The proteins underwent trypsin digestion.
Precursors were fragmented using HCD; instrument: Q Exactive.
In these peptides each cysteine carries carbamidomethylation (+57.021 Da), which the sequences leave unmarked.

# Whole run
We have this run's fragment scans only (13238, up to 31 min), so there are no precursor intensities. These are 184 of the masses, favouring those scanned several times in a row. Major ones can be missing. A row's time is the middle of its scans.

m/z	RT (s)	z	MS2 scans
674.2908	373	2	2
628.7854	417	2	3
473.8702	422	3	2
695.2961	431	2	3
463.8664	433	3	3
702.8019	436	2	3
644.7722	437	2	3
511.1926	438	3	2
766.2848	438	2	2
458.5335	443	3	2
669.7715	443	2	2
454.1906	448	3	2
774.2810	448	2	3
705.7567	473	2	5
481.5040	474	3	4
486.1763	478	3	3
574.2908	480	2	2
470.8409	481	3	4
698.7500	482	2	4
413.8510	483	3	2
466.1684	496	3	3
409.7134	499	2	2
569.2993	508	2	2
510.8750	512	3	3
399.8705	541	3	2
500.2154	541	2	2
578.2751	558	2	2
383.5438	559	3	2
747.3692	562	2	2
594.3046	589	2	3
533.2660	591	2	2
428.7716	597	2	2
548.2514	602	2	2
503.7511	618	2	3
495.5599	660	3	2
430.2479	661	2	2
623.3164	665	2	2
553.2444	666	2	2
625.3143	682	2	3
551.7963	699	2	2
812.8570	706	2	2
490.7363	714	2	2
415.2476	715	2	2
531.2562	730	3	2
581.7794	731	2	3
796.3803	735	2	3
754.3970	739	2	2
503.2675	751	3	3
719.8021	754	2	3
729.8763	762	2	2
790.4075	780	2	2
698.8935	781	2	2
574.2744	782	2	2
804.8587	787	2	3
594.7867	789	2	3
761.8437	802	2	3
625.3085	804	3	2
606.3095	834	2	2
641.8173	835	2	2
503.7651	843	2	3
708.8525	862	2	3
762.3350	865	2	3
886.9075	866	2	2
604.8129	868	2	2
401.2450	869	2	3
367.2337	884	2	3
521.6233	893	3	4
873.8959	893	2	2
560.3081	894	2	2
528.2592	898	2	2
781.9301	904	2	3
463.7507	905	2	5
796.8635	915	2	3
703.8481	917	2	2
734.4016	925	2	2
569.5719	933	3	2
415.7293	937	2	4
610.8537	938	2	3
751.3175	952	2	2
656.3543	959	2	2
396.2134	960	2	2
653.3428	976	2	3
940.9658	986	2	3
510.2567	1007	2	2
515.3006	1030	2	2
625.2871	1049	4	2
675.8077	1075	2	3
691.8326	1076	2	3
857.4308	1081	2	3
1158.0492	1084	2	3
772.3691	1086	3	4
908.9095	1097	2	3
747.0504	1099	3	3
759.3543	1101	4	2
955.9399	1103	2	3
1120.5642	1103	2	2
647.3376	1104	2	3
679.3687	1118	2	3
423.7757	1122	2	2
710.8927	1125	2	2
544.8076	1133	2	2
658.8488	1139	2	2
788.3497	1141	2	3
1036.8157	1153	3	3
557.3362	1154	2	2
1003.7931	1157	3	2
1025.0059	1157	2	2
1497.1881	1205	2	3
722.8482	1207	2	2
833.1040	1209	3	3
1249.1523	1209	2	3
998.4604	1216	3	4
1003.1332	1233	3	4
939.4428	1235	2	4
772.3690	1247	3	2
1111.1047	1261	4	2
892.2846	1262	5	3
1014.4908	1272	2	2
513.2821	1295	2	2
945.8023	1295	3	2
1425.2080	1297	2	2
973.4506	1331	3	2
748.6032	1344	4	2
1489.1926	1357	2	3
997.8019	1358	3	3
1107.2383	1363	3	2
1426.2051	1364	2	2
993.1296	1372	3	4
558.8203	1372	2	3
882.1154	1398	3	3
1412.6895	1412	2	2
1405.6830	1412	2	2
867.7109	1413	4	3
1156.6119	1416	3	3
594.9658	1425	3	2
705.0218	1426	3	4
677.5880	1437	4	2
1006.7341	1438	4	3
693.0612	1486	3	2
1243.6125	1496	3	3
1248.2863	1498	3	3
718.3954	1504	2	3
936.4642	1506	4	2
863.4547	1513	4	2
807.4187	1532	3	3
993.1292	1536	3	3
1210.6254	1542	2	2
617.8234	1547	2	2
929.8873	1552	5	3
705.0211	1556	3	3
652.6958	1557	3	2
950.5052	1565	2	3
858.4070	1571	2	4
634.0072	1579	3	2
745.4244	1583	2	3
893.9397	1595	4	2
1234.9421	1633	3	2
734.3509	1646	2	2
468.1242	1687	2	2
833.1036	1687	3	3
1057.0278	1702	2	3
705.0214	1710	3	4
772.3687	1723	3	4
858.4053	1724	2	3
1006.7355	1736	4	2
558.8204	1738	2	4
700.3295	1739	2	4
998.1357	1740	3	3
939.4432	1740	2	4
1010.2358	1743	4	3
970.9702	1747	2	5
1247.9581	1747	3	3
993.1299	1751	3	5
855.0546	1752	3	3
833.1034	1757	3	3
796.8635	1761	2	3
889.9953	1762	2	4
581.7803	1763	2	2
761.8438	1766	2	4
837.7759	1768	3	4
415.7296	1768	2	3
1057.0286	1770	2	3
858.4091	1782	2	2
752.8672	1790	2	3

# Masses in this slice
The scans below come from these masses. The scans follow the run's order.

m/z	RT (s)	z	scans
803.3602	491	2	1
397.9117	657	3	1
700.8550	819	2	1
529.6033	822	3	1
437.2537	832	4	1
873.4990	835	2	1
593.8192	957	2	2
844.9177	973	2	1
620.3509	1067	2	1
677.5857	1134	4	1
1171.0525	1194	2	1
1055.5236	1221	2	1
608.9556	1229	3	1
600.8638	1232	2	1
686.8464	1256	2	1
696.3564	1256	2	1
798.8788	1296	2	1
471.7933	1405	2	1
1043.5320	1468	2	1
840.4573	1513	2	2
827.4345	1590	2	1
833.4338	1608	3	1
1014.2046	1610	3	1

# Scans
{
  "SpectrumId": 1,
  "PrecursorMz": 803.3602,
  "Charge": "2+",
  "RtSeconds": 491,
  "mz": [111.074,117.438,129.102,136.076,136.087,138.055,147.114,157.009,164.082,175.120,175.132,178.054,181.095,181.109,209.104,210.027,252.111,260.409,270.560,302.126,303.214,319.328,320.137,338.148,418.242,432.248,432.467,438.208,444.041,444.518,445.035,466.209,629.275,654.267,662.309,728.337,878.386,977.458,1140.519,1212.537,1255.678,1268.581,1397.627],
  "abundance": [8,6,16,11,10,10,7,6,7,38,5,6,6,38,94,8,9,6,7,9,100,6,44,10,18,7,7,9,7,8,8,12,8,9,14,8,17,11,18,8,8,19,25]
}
Ion assignments: y1 +R 175.120 | y2 +K 303.214 | y3 +D 418.242 | y5 +ED 662.309 | y7 +TD 878.386 | y8 +V 977.458 | y9 +Y 1140.519 | y11 +GA 1268.581 | y12 +E 1397.627 | b2 +HA 209.104 | b3 +E 338.148 | b5 +GA 466.209 | b6 +Y 629.275 | b7 +V 728.337 | b3-H2O 320.137 | a2 181.109 | a5 438.208 | imm. Y 136.076
Putative IDs: {"HAEGAYVTDEDDKR": "99%"}

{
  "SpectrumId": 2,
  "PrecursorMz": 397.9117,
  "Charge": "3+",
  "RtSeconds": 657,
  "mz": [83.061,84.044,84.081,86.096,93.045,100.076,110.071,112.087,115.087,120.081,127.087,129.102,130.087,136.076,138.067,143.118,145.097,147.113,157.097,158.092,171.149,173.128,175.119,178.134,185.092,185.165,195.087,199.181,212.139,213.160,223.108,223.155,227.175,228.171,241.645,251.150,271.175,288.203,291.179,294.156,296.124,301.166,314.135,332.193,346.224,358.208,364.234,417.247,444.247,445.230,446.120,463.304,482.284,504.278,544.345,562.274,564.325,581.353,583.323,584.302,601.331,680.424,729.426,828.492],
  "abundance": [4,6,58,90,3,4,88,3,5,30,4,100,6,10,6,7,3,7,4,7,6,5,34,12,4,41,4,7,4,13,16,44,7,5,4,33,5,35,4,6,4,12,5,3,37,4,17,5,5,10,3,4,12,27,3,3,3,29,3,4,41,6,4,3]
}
Ion assignments: y1 +R 175.119 | y2 +I 288.203 | y3 +E 417.247 | y4 +S 504.278 | y5 +P 601.331 | y5^2 301.166 | y6 +K 729.426 | y7 +V 828.492 | b2 +HI 251.150 | b3 +L 364.234 | b4 +V 463.304 | y1-NH3 158.092 | y2-NH3 271.175 | y5-H2O 583.323 | y5-NH3 584.302 | b3-H2O 346.224 | a2 223.155 | int PS-CO 157.097 | int PS 185.092 | int LV-CO 185.165 | int IL-CO 199.181 | int LV 213.160 | int IL 227.175 | int VK 228.171 | int PSE-H2O 296.124 | int PSE 314.135 | imm. E-H2O 84.044 | imm. K-NH3 84.081 | imm. L/I 86.096 | imm. H 110.071 | imm. R-NH3 112.087
Putative IDs: {"HILVKPSEIR": "99%"}

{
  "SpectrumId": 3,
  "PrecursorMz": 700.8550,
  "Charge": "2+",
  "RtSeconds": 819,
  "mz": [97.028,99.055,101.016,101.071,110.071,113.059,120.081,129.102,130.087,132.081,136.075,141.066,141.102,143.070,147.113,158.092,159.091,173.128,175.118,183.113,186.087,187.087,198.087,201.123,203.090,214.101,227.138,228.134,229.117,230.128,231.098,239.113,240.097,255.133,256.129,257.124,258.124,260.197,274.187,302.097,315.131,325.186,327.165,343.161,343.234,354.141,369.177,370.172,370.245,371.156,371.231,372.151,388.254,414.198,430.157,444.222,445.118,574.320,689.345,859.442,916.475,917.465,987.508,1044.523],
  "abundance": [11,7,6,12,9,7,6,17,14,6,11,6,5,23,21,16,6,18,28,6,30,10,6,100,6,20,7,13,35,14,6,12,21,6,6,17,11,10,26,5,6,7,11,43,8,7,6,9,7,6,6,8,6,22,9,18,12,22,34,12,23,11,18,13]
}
Ion assignments: y1 +K 147.113 | y2 +I 260.197 | y3 +Q 388.254 | y5 +GE 574.320 | y6 +N[+0.9840] 689.345 | y8 +GI 859.442 | y9 +G 916.475 | y10 +A 987.508 | b2 +DI 229.117 | b3 +N 343.161 | b4 +A 414.198 | y1-H2O 129.102 | y1-NH3 130.087 | y3-H2O 370.245 | y3-NH3 371.231 | a2 201.123 | int AGG 186.087 | int GGI 228.134 | int NAA 257.124 | int N[+0.9840]GE 302.097 | int GEQ 315.131 | int N[+0.9840]GEQ 430.157 | imm. Q 101.071
Putative IDs: {"DINAAGGIN[+0.9840]GEQIK": "99%"}

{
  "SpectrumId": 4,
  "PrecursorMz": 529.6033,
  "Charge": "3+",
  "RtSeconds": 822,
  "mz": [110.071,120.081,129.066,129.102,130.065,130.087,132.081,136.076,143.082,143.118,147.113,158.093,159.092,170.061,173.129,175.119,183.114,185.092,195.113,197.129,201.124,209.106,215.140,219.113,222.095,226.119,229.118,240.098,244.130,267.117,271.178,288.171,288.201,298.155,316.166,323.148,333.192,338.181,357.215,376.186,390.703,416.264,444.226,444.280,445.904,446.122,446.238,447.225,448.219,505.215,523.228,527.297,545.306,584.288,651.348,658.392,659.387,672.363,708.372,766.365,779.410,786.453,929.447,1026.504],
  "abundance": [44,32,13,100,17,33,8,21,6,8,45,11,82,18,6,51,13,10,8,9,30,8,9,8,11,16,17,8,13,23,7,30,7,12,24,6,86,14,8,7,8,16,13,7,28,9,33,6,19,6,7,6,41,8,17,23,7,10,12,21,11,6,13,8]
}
Ion assignments: y1 +K 147.113 | y2 +W 333.192 | y3 +D 448.219 | y5 +FI 708.372 | y6 +A 779.410 | b2 +ID 229.118 | b3 +K 357.215 | b9 1026.504 | y1-H2O 129.102 | y1-NH3 130.087 | y2-NH3 316.166 | a2 201.124 | int GQH 323.148 | int FID 376.186 | int AFID 447.225 | imm. H 110.071 | imm. F 120.081 | imm. W 159.092
Putative IDs: {"IDKEGQHAFIDWK": "99%"}

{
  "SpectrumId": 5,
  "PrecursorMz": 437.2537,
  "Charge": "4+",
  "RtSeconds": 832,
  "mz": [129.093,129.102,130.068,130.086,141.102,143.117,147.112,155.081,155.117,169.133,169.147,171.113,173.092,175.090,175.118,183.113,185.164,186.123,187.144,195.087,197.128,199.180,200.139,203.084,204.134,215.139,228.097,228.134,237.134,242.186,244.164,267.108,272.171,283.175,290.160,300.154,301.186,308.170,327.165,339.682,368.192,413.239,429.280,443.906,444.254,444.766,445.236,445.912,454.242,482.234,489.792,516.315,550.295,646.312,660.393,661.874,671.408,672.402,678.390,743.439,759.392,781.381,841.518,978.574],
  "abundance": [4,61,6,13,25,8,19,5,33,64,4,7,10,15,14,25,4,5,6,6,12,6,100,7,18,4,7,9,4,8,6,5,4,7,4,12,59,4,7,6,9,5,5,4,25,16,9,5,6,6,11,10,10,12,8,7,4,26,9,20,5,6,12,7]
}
Ion assignments: y1 +K 147.112 | y2 +G 204.134 | y3 +P 301.186 | y4 +K 429.280 | y6 +EL 671.408 | y8 +GI 841.518 | y9 +H 978.574 | y9^2 489.792 | y13^2 661.874 | b2 +NI 228.134 | y1-H2O 129.102 | y1-NH3 130.086 | y2-H2O 186.123 | y3-H2O 283.175 | b6-H2O 550.295 | a2 200.139 | int GIE 300.154 | int HGI 308.170 | int GIEL 413.239
Putative IDs: {"NIPVGSTVHGIELKPGK": "99%"}

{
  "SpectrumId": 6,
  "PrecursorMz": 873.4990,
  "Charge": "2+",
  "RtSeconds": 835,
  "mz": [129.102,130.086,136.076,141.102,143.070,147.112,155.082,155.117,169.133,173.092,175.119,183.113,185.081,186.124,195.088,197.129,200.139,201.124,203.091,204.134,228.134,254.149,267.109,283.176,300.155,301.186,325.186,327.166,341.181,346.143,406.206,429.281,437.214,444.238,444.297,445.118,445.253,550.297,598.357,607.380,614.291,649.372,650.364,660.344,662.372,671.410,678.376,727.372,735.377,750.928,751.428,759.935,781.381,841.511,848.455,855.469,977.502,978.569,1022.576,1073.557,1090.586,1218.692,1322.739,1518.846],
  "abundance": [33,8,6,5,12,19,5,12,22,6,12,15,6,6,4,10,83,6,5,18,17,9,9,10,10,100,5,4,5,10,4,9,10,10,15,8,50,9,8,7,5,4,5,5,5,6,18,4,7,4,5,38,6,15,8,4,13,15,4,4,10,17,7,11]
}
Same neutral mass as scan 5, at another charge and at about the same time. Recurring here: scan 5's b2, y1, y2, y3, y4, y6, y8 and y9.
Ion assignments: y1 +K 147.112 | y2 +G 204.134 | y3 +P 301.186 | y4 +K 429.281 | y6 +EL 671.410 | y8 +GI 841.511 | y9 +H 978.569 | y13 1322.739 | y15^2 +PV 759.935 | b2 +NI 228.134 | b3 +P 325.186 | y1-H2O 129.102 | y1-NH3 130.086 | y2-H2O 186.124 | y3-H2O 283.176 | y15-H2O^2 750.928 | b6-H2O 550.297 | b9-H2O^2 444.238 | a2 200.139 | int PG 155.082 | int PV-CO 169.133 | int TV-H2O 183.113 | int HG 195.088 | int PV 197.129 | int TV 201.124 | int PVG 254.149 | int GIE 300.155 | int PVGS 341.181 | int HGIE 437.214 | y15-H2O^2 13C 751.428
Putative IDs: {"NIPVGSTVHGIELKPGK": "99%"}

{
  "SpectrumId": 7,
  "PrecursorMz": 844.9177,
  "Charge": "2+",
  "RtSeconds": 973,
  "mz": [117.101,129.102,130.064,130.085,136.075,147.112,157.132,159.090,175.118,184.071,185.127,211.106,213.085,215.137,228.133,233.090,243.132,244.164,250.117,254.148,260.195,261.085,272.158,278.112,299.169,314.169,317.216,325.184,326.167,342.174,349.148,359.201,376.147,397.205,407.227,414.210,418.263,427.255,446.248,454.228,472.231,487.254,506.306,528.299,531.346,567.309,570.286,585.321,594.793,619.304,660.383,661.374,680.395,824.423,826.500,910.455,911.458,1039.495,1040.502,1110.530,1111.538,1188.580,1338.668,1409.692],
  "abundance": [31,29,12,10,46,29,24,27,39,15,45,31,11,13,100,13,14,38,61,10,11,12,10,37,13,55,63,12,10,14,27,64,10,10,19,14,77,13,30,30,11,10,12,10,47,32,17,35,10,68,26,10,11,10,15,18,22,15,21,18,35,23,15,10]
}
Ion assignments: y1 +K 147.112 | y2 +P 244.164 | y3 +Y 407.227 | y5 +PD 619.304 | y11 1188.580 | y11^2 594.793 | b2 +VQ 228.133 | b3 +W 414.210 | y1-H2O 129.102 | y1-NH3 130.085 | b2-NH3 211.106 | int PDY 376.147 | int PTGTNV 570.286 | imm. Y 136.075 | imm. W 159.090
Putative IDs: {"VQWSPTGTNVPDYPK": "99%"}
Probably co-isolated: NYANLAESYSTIPSR [z=2] - y1 175.118 | b2 278.112 | b3 349.148 | y3 359.201 | y8 910.455 | y9 1039.495 | y10 1110.530

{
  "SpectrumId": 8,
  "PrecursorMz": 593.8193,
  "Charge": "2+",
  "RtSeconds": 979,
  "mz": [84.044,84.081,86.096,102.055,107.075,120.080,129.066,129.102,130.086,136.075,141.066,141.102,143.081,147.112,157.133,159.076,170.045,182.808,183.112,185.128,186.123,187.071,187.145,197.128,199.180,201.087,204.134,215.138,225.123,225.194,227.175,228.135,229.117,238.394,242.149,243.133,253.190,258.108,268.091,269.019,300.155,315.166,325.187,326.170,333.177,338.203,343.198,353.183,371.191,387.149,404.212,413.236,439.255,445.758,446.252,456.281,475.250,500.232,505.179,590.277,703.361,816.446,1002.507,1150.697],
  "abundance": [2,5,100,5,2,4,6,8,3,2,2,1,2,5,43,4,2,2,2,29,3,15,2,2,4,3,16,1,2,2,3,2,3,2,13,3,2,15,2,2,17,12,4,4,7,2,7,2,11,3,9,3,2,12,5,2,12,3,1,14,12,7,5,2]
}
Ion assignments: y1 +K 147.112 | y2 +G 204.134 | y3 +E 333.177 | y4 +A 404.212 | y5 +A 475.250 | y6 +D 590.277 | y7 +L 703.361 | y8 +L 816.446 | y10 +GE 1002.507 | b2 +LA 185.128 | b3 +G 242.149 | b4 +E 371.191 | y1-H2O 129.102 | y1-NH3 130.086 | y2-H2O 186.123 | y3-H2O 315.166 | b4-H2O 353.183 | a2 157.133 | a4 343.198 | int AG 129.066 | int AA 143.081 | int GE-CO 159.076 | int GE 187.071 | int LL-CO 199.180 | int AE 201.087 | int EL-CO 215.138 | int EL-H2O 225.123 | int LL 227.175 | int LD 229.117 | int EL 243.133 | int AGE 258.108 | int GEL 300.155 | int DAAE 387.149 | int GELL 413.236 | imm. E-H2O 84.044 | imm. K-NH3 84.081 | imm. L/I 86.096 | imm. E 102.055
Putative IDs: {"LAGELLDAAEGK": "99%"}

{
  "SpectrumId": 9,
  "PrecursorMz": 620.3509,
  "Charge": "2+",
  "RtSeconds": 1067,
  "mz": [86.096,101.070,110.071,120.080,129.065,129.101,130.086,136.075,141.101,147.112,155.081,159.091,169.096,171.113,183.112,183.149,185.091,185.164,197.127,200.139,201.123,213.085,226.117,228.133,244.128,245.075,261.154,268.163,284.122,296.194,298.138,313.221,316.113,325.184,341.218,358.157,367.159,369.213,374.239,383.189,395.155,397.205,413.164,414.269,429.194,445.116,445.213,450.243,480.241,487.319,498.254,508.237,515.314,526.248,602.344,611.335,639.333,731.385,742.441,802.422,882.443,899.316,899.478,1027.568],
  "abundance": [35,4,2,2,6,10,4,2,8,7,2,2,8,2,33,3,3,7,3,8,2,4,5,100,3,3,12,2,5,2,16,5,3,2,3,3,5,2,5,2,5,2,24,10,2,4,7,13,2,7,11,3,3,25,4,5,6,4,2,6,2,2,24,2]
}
Ion assignments: y1 +K 147.112 | y2 +N 261.154 | y3 +I 374.239 | y4 +L 487.319 | y5 +D 602.344 | y6 +E 731.385 | y7 +A 802.422 | y8 +P 899.478 | y8^2 450.243 | b2 +GA 129.065 | b3 +V 228.133 | b4 +I 341.218 | y1-H2O 129.101 | y1-NH3 130.086 | y2-NH3 244.128 | y8-NH3 882.443 | a2 101.070 | a3 200.139 | a4 313.221 | prec-H2O^2 611.335 | int PA-CO 141.101 | int PA 169.096 | int AV 171.113 | int ED 245.075 | int PAE 298.138 | int AED 316.113 | int EDL 358.157 | int PAED 413.164 | int AEDL 429.194 | int PAEDL 526.248 | int PAEDLI 639.333 | imm. L/I 86.096
Putative IDs: {"GAVIPAEDLINK": "99%"}

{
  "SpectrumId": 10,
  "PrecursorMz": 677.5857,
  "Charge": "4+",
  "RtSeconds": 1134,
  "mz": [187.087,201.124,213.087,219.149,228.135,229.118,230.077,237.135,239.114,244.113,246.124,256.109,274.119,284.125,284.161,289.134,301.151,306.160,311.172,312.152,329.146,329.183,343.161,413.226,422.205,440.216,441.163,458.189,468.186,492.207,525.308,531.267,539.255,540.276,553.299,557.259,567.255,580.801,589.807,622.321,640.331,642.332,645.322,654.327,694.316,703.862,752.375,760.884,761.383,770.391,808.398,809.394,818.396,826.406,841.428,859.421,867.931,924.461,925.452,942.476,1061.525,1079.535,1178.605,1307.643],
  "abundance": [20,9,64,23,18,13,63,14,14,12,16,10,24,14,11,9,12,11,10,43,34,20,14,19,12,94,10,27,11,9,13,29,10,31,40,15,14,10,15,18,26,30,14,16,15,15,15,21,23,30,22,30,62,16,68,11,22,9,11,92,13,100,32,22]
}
Ion assignments: nothing assigned
Putative IDs: unassigned

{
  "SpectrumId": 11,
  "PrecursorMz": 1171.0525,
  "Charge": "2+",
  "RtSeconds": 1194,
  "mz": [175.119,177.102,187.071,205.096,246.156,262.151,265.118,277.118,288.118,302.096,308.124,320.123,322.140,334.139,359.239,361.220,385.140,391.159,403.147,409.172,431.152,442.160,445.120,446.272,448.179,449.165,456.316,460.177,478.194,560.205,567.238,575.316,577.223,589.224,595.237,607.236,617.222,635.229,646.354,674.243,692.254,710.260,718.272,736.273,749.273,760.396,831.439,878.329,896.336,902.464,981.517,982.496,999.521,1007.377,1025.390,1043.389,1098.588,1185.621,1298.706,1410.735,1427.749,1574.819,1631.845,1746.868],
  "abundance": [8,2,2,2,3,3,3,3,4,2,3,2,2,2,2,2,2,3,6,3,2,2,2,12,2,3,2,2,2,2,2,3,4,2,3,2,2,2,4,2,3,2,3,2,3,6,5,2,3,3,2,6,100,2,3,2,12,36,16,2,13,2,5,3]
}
Ion assignments: y1 +R 175.119 | y2 +A 246.156 | y3 +L 359.239 | y4 +S 446.272 | y5 +E 575.316 | y6 +A 646.354 | y7 +N 760.396 | y8 +A 831.439 | y9 +A 902.464 | y10 +P 999.521 | y11 +V 1098.588 | y12 +S 1185.621 | y13 +I 1298.706 | y14 +E 1427.749 | y15 +F 1574.819 | y16 +G 1631.845 | y17 +D 1746.868 | b3 +SGY 308.124 | b4 +T 409.172 | b6 +GE 595.237 | b7 +D 710.260 | b10 +GFE 1043.389 | y10-H2O 981.517 | y10-NH3 982.496 | y14-NH3 1410.735 | b4-H2O 391.159 | b5-H2O 448.179 | b6-H2O 577.223 | b7-H2O 692.254 | b8-H2O 749.273 | b9-H2O 896.336 | b10-H2O 1025.390 | a6 567.238 | int GF-CO 177.102 | int GE 187.071 | int GF 205.096 | int YT 265.118 | int FE 277.118 | int TGE 288.118 | int GED 302.096 | int DGF 320.123 | int GYT 322.140 | int GFE 334.139 | int TGED 403.147 | int EDGF 449.165
Putative IDs: {"SGYTGEDGFEISVPAANAESLAR": "99%"}

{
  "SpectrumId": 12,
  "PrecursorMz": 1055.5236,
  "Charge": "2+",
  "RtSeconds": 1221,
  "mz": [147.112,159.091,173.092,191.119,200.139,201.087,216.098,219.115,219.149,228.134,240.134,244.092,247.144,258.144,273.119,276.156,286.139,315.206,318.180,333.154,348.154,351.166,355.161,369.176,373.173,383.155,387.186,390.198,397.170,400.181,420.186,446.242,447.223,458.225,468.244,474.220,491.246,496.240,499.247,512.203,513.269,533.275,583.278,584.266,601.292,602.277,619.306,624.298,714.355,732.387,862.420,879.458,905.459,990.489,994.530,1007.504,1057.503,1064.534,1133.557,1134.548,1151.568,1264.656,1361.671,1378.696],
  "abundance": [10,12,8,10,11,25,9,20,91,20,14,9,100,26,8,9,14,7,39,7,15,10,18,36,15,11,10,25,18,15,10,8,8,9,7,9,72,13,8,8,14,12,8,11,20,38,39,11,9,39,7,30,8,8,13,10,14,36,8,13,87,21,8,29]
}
Ion assignments: y1 +K 147.112 | y2 +E 276.156 | y3 +N 390.198 | y4 +T 491.246 | y5 +Q 619.306 | y6 +L 732.387 | y7 +F 879.458 | y9 +GQ 1064.534 | y10 +S 1151.568 | y11 +I 1264.656 | y12 +N 1378.696 | b2 +VF 247.144 | b3 +A 318.180 | b4 +E 447.223 | y2-H2O 258.144 | y3-NH3 373.173 | y4-NH3 474.220 | y5-H2O 601.292 | y5-NH3 602.277 | y8-NH3 990.489 | y10-H2O 1133.557 | y10-NH3 1134.548 | y12-NH3 1361.671 | a2 219.149 | int AE-CO 173.092 | int FA-CO 191.119 | int IN-CO 200.139 | int AE 201.087 | int TN 216.098 | int FA 219.115 | int IN 228.134 | int NE 244.092 | int SGQ 273.119 | int N[+0.9840]GI 286.139 | int GQF 333.154 | int FAE 348.154 | int N[+0.9840]GIN 400.181 | int SGQF 420.186 | int GQFL 446.242
Putative IDs: {"VFAEN[+0.9840]GINISGQFLQTNEK": "98%"}

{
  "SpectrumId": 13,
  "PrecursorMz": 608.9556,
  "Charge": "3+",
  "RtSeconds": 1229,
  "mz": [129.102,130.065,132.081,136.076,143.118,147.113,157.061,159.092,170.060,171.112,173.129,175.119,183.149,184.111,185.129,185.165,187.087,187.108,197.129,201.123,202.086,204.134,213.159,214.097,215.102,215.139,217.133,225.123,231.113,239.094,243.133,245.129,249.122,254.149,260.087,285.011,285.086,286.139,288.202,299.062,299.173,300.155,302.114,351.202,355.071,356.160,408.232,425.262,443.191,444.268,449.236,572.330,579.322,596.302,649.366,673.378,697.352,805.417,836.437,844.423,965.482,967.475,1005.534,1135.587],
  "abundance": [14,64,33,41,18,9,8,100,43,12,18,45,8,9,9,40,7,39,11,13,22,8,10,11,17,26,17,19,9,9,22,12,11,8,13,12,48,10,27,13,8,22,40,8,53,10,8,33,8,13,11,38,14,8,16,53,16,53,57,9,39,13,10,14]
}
Ion assignments: y1 +R 175.119 | y2 +L 288.202 | y3 +H 425.262 | y4 +F 572.330 | y5 +T 673.378 | y6 +Y 836.437 | y7 +E 965.482 | y9 +GL 1135.587 | b2 +WD 302.114 | y3-NH3 408.232 | int SDG 260.087 | int DGL 286.139 | int GLE 300.155 | imm. Y 136.076 | imm. W 159.092
Putative IDs: {"WDVSSDGLEYTFHLR": "99%"}

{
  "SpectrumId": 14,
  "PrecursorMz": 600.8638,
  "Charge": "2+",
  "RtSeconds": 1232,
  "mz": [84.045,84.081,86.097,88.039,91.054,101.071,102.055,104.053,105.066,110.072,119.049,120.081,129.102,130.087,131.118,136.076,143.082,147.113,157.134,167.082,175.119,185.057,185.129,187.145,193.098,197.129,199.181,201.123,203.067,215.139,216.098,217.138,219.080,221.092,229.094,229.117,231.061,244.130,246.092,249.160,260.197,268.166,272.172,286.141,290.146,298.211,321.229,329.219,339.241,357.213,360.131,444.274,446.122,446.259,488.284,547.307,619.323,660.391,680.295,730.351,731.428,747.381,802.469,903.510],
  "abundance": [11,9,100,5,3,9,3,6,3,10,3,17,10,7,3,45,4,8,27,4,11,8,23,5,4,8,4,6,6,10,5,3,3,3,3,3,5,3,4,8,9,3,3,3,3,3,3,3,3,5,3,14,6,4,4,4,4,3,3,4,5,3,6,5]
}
Ion assignments: nothing assigned
Putative IDs: unidentified

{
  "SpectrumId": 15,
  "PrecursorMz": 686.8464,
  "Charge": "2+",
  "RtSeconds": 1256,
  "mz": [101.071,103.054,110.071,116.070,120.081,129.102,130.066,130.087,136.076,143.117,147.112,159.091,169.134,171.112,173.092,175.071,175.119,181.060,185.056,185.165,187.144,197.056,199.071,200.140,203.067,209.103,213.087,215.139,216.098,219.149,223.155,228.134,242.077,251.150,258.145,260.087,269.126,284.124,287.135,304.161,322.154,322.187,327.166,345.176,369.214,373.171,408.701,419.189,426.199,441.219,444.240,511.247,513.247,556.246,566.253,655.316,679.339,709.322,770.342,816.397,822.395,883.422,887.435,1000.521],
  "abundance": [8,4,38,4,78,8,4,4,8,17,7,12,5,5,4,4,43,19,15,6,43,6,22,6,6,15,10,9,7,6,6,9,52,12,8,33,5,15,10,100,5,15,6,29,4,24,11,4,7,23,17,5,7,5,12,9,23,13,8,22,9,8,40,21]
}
Ion assignments: y1 +R 175.119 | y2 +E 304.161 | y3 +D 419.189 | y4 +F 566.253 | y5 +L 679.339 | y6 +H 816.397 | y6^2 408.701 | y7 +A 887.435 | y8 +I 1000.521 | b2 +DS 203.067 | b3 +G 260.087 | b4 +I 373.171 | y2-NH3 287.135 | b2-H2O 185.056 | b3-H2O 242.077 | a2 175.071 | a4 345.176 | int GI-CO 143.117 | int GI 171.112 | int AH 209.103 | int HL-CO 223.155 | int HL 251.150 | int SGI 258.145 | int IAH 322.187 | int HLFD 513.247 | imm. H 110.071 | imm. F 120.081
Putative IDs: {"DSGIIAHLFDER": "99%"}

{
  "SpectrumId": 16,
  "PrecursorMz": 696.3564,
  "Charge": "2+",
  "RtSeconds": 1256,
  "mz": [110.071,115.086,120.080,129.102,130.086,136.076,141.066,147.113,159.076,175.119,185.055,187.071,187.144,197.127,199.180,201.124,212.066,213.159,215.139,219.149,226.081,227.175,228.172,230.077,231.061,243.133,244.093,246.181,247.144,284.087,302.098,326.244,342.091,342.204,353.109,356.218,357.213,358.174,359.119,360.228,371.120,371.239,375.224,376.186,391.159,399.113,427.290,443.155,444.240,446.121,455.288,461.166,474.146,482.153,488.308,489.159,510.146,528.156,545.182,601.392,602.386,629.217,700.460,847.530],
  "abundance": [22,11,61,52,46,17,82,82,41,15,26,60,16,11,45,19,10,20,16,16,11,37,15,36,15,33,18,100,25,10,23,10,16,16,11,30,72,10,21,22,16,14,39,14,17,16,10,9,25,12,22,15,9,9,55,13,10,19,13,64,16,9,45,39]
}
Ion assignments: y1 +K 147.113 | y2 +V 246.181 | y3 +E 375.224 | y4 +L 488.308 | y5 +L 601.392 | y6 +V 700.460 | y7 +F 847.530 | b2 +AD 187.071 | b3 +D 302.098 | b5 +NE 545.182 | y1-H2O 129.102 | y1-NH3 130.086 | y2-H2O 228.172 | y3-H2O 357.213 | b3-H2O 284.087 | b4-NH3 399.113 | b5-NH3 528.156 | a2 159.076 | int LL-CO 199.180 | int VL 213.159 | int LE-CO 215.139 | int FV-CO 219.149 | int NE-H2O 226.081 | int LL 227.175 | int DN 230.077 | int DD 231.061 | int LE 243.133 | int NE 244.093 | int FV 247.144 | int VLL 326.244 | int LEV 342.204 | int LLE 356.218 | int EFV-H2O 358.174 | int DNE 359.119 | int FVL 360.228 | int EFV 376.186 | int NEF 391.159 | int VLLE 455.288 | int DDNE 474.146 | imm. F 120.080
Putative IDs: {"ADDNEFVLLEVK": "99%"}

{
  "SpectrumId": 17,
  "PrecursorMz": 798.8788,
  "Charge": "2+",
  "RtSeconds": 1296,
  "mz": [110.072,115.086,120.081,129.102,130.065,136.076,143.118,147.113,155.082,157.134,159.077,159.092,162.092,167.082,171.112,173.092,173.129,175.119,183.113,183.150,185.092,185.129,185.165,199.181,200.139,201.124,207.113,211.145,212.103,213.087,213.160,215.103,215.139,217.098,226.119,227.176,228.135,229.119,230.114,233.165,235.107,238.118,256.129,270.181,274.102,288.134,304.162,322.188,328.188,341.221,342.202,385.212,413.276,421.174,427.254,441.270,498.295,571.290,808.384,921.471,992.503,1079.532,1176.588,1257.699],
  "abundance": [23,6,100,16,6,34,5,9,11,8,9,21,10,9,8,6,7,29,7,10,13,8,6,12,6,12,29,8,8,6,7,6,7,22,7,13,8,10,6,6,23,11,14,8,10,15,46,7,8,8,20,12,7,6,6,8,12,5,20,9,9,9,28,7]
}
Ion assignments: y1 +R 175.119 | y2 +E 304.162 | y6 808.384 | y7 +I 921.471 | y8 +A 992.503 | y9 +S 1079.532 | y10 +P 1176.588 | b2 +FS 235.107 | b4 +AD 421.174 | b2-H2O 217.098 | b3-H2O 288.134 | a2 207.113 | int AI-CO 157.134 | int SA 159.077 | int PS-H2O 167.082 | int PS 185.092 | int AI 185.129 | int ID-CO 201.124 | int DP 213.087 | int ID 229.119 | int PSA-H2O 238.118 | int PSA 256.129 | int SAD 274.102 | imm. F 120.081
Putative IDs: {"FSADPSAIFEIDER": "99%"}

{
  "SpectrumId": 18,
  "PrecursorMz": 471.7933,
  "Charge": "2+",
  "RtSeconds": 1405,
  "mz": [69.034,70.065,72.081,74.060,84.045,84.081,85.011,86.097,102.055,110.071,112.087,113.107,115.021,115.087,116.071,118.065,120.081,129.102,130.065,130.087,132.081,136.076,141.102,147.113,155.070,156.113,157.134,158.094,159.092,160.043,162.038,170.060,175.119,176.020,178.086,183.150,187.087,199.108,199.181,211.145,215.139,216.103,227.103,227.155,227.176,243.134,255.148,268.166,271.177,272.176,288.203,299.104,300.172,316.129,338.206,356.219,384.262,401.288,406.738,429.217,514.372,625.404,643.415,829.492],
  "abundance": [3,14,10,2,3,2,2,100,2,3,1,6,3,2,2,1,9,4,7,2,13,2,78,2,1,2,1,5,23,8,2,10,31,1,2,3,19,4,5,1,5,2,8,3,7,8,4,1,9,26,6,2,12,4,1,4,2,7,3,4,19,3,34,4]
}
Ion assignments: y1 +R 175.119 | y2 +L 288.203 | y3 +L 401.288 | y4 +L 514.372 | y5 +E 643.415 | y6 +W 829.492 | b2 +IW 300.172 | b3 +E 429.217 | y1-NH3 158.094 | y2-NH3 271.177 | y3-NH3 384.262 | y5-H2O 625.404 | y6-NH3^2 406.738 | a2 272.176 | int LL-CO 199.181 | int EL-CO 215.139 | int LL 227.176 | int EL 243.134 | int WE 316.129 | int ELL-H2O 338.206 | int ELL 356.219 | imm. E-H2O 84.045 | imm. L/I 86.097 | imm. E 102.055 | imm. R-NH3 112.087 | imm. W 159.092
Putative IDs: {"IWELLLR": "99%"}

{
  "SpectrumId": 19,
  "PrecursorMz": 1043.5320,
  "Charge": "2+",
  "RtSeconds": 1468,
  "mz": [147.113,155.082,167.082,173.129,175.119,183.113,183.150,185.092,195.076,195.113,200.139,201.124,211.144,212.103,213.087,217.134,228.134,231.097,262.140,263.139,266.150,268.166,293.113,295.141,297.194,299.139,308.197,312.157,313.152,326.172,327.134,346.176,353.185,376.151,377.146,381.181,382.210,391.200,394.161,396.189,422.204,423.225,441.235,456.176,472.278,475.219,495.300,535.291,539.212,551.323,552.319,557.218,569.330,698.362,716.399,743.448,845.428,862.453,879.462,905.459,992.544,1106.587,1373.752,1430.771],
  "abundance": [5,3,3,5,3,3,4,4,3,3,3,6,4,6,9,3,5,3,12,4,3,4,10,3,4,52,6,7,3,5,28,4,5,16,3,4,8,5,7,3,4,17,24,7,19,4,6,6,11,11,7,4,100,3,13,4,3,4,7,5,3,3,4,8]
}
Ion assignments: y1 +K 147.113 | y2 +D 262.140 | y4 +PI 472.278 | y5 +P 569.330 | y6 +F 716.399 | y7 +Y 879.462 | y8 +I 992.544 | y9 +N 1106.587 | y12 +PGL 1373.752 | y13 +G 1430.771 | b2 +YY 327.134 | b3 +E 456.176 | y5-H2O 551.323 | b4-H2O 539.212 | a2 299.139 | int GP 155.082 | int TV-CO 173.129 | int TV-H2O 183.113 | int PI-CO 183.150 | int PP 195.113 | int LN-CO 200.139 | int TV 201.124 | int PI 211.144 | int GPG 212.103 | int ET-H2O 213.087 | int LN 228.134 | int ET 231.097 | int PGL 268.166 | int YE 293.113 | int PPI 308.197 | int PID 326.172 | int YET-H2O 376.151 | int PGLN 382.210 | int NIY 391.200 | int YET 394.161 | int PPID 423.225
Putative IDs: {"YYETVGPGLNIYFPPIDK": "99%"}

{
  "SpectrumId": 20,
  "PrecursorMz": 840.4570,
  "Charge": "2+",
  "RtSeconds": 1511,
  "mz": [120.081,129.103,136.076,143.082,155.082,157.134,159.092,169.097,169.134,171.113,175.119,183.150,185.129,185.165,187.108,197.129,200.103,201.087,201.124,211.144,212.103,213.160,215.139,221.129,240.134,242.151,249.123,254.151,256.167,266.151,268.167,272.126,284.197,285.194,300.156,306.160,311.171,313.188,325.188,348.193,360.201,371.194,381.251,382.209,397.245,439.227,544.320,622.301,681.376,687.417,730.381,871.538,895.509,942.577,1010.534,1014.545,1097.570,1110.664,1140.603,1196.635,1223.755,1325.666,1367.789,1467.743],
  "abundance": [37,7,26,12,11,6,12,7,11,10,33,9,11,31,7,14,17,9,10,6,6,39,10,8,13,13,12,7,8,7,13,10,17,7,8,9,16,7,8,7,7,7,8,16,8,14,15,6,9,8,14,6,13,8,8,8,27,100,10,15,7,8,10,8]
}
Ion assignments: y1 +R 175.119 | y2 +M 306.160 | y5 +YLV 681.376 | y7 +TL 895.509 | y8 +D 1010.534 | y9 +S 1097.570 | y10 +V 1196.635 | y13 +AAE 1467.743 | b2 +VL 213.160 | b3 +A 284.197 | a2 185.165 | int LAA 256.167 | int AAE 272.126 | int AEV 300.156 | int AAEV 371.194 | imm. Y 136.076
Putative IDs: {"VLAAEVSDTLYLVMR": "99%"}

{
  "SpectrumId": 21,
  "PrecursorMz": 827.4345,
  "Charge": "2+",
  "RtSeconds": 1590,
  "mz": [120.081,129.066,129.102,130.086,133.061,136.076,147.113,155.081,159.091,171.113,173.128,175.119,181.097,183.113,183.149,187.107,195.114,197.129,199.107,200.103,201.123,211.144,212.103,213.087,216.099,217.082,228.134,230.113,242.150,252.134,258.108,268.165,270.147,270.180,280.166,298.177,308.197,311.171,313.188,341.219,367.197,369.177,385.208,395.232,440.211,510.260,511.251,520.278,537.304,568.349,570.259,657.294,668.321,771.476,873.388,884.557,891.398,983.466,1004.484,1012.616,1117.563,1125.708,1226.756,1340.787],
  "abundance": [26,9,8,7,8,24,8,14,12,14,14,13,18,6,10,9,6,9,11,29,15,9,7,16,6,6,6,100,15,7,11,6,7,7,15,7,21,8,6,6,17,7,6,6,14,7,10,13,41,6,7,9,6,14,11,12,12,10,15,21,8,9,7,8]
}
Ion assignments: y1 +N 133.061 | y2 +P 230.113 | y5 +PPL 537.304 | b5 570.259 | b6 +S 657.294 | b8 +SF 891.398 | b9 +I 1004.484 | b10 +L 1117.563 | y2-H2O 212.103 | y2-NH3 213.087 | y5-NH3 520.278 | b8-H2O 873.388 | int LPP 308.197 | imm. F 120.081
Putative IDs: {"DFLGHSSFILPPLPN": "99%"}

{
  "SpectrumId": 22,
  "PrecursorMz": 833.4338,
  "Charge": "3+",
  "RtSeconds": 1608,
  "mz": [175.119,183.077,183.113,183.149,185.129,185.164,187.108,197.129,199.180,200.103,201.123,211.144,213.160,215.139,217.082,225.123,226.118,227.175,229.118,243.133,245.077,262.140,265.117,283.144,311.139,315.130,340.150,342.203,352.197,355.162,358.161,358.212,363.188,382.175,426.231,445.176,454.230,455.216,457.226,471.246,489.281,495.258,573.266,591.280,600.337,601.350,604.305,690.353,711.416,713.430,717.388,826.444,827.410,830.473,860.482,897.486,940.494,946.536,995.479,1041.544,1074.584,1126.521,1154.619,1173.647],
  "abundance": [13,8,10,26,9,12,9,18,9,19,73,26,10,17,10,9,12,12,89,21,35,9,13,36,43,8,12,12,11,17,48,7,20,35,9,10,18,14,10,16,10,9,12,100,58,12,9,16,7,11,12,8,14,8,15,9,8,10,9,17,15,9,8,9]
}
Ion assignments: y2 +DK 262.140 | y3 +T 363.188 | y5 +PM 591.280 | y6 +V 690.353 | y7 +H 827.410 | y8 +L 940.494 | y9 +T 1041.544 | y10 +I 1154.619 | b2 +VE 229.118 | b3 +L 342.203 | b4 +D 457.226 | y5-H2O 573.266 | a2 201.123 | int QAD 315.130 | int ELD-H2O 340.150 | int TLH 352.197 | int ELD 358.161 | int PMTD 445.176 | int LDEL 471.246
Putative IDs: {"VELDELLAQADFITLHVPMTDK": "99%"}

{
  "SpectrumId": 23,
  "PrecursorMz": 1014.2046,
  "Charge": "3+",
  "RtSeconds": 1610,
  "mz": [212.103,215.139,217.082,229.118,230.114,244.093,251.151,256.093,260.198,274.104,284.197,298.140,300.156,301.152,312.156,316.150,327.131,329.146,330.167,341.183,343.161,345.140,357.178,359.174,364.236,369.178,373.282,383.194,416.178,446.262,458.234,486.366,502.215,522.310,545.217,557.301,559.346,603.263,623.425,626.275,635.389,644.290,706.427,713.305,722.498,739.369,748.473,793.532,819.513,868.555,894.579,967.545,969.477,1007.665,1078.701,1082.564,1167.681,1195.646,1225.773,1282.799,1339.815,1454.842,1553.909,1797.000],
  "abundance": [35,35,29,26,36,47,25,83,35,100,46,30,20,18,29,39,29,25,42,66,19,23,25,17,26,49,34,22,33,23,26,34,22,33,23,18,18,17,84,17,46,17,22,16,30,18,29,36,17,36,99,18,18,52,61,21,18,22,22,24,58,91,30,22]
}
Ion assignments: y2 +LK 260.198 | y3 +I 373.282 | y4 +L 486.366 | y5 +H 623.425 | y6 +V 722.498 | y7 +A 793.532 | y8 +T 894.579 | y9 +I 1007.665 | y10 +A 1078.701 | y11 +F 1225.773 | y12 +G 1282.799 | y13 +G 1339.815 | y14 +D 1454.842 | y15 +V 1553.909 | y17 +DQ 1797.000 | b3 +ADS 274.104 | b5 +ID 502.215 | b6 +T 603.263 | b3-H2O 256.093 | b4-H2O 369.178 | b7-H2O 713.305 | int TQ-H2O 212.103 | int TL 215.139 | int DT 217.082 | int ID 229.118 | int TQ 230.114 | int DQ 244.093 | int HL 251.151 | int DSI-H2O 298.140 | int AEV 300.156 | int TQA 301.152 | int IDT-H2O 312.156 | int DSI 316.150 | int DTQ-H2O 327.131 | int QAE 329.146 | int IDT 330.167 | int DQV 343.161 | int DTQ 345.140 | int LDQ 357.178 | int HLI 364.236 | int DTQA 416.178
Putative IDs: {"ADSIDTQAEVTLDQVDGGFAITAVHLILK": "99%"}

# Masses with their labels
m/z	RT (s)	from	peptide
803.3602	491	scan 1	HAEGAYVTDEDDKR
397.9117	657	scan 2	HILVKPSEIR
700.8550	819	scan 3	DINAAGGIN[+0.9840]GEQIK
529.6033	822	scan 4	IDKEGQHAFIDWK
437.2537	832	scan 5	NIPVGSTVHGIELKPGK
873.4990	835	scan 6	NIPVGSTVHGIELKPGK
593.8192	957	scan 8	LAGELLDAAEGK
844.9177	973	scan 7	VQWSPTGTNVPDYPK
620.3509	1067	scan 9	GAVIPAEDLINK
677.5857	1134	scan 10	no label
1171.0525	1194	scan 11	SGYTGEDGFEISVPAANAESLAR
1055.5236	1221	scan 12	VFAEN[+0.9840]GINISGQFLQTNEK
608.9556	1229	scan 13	WDVSSDGLEYTFHLR
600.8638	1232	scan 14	no label
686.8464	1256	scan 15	DSGIIAHLFDER
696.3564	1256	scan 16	ADDNEFVLLEVK
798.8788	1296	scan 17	FSADPSAIFEIDER
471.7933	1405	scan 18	IWELLLR
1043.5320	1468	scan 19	YYETVGPGLNIYFPPIDK
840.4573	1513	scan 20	VLAAEVSDTLYLVMR
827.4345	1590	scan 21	DFLGHSSFILPPLPN
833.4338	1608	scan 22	VELDELLAQADFITLHVPMTDK
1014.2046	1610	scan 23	ADSIDTQAEVTLDQVDGGFAITAVHLILK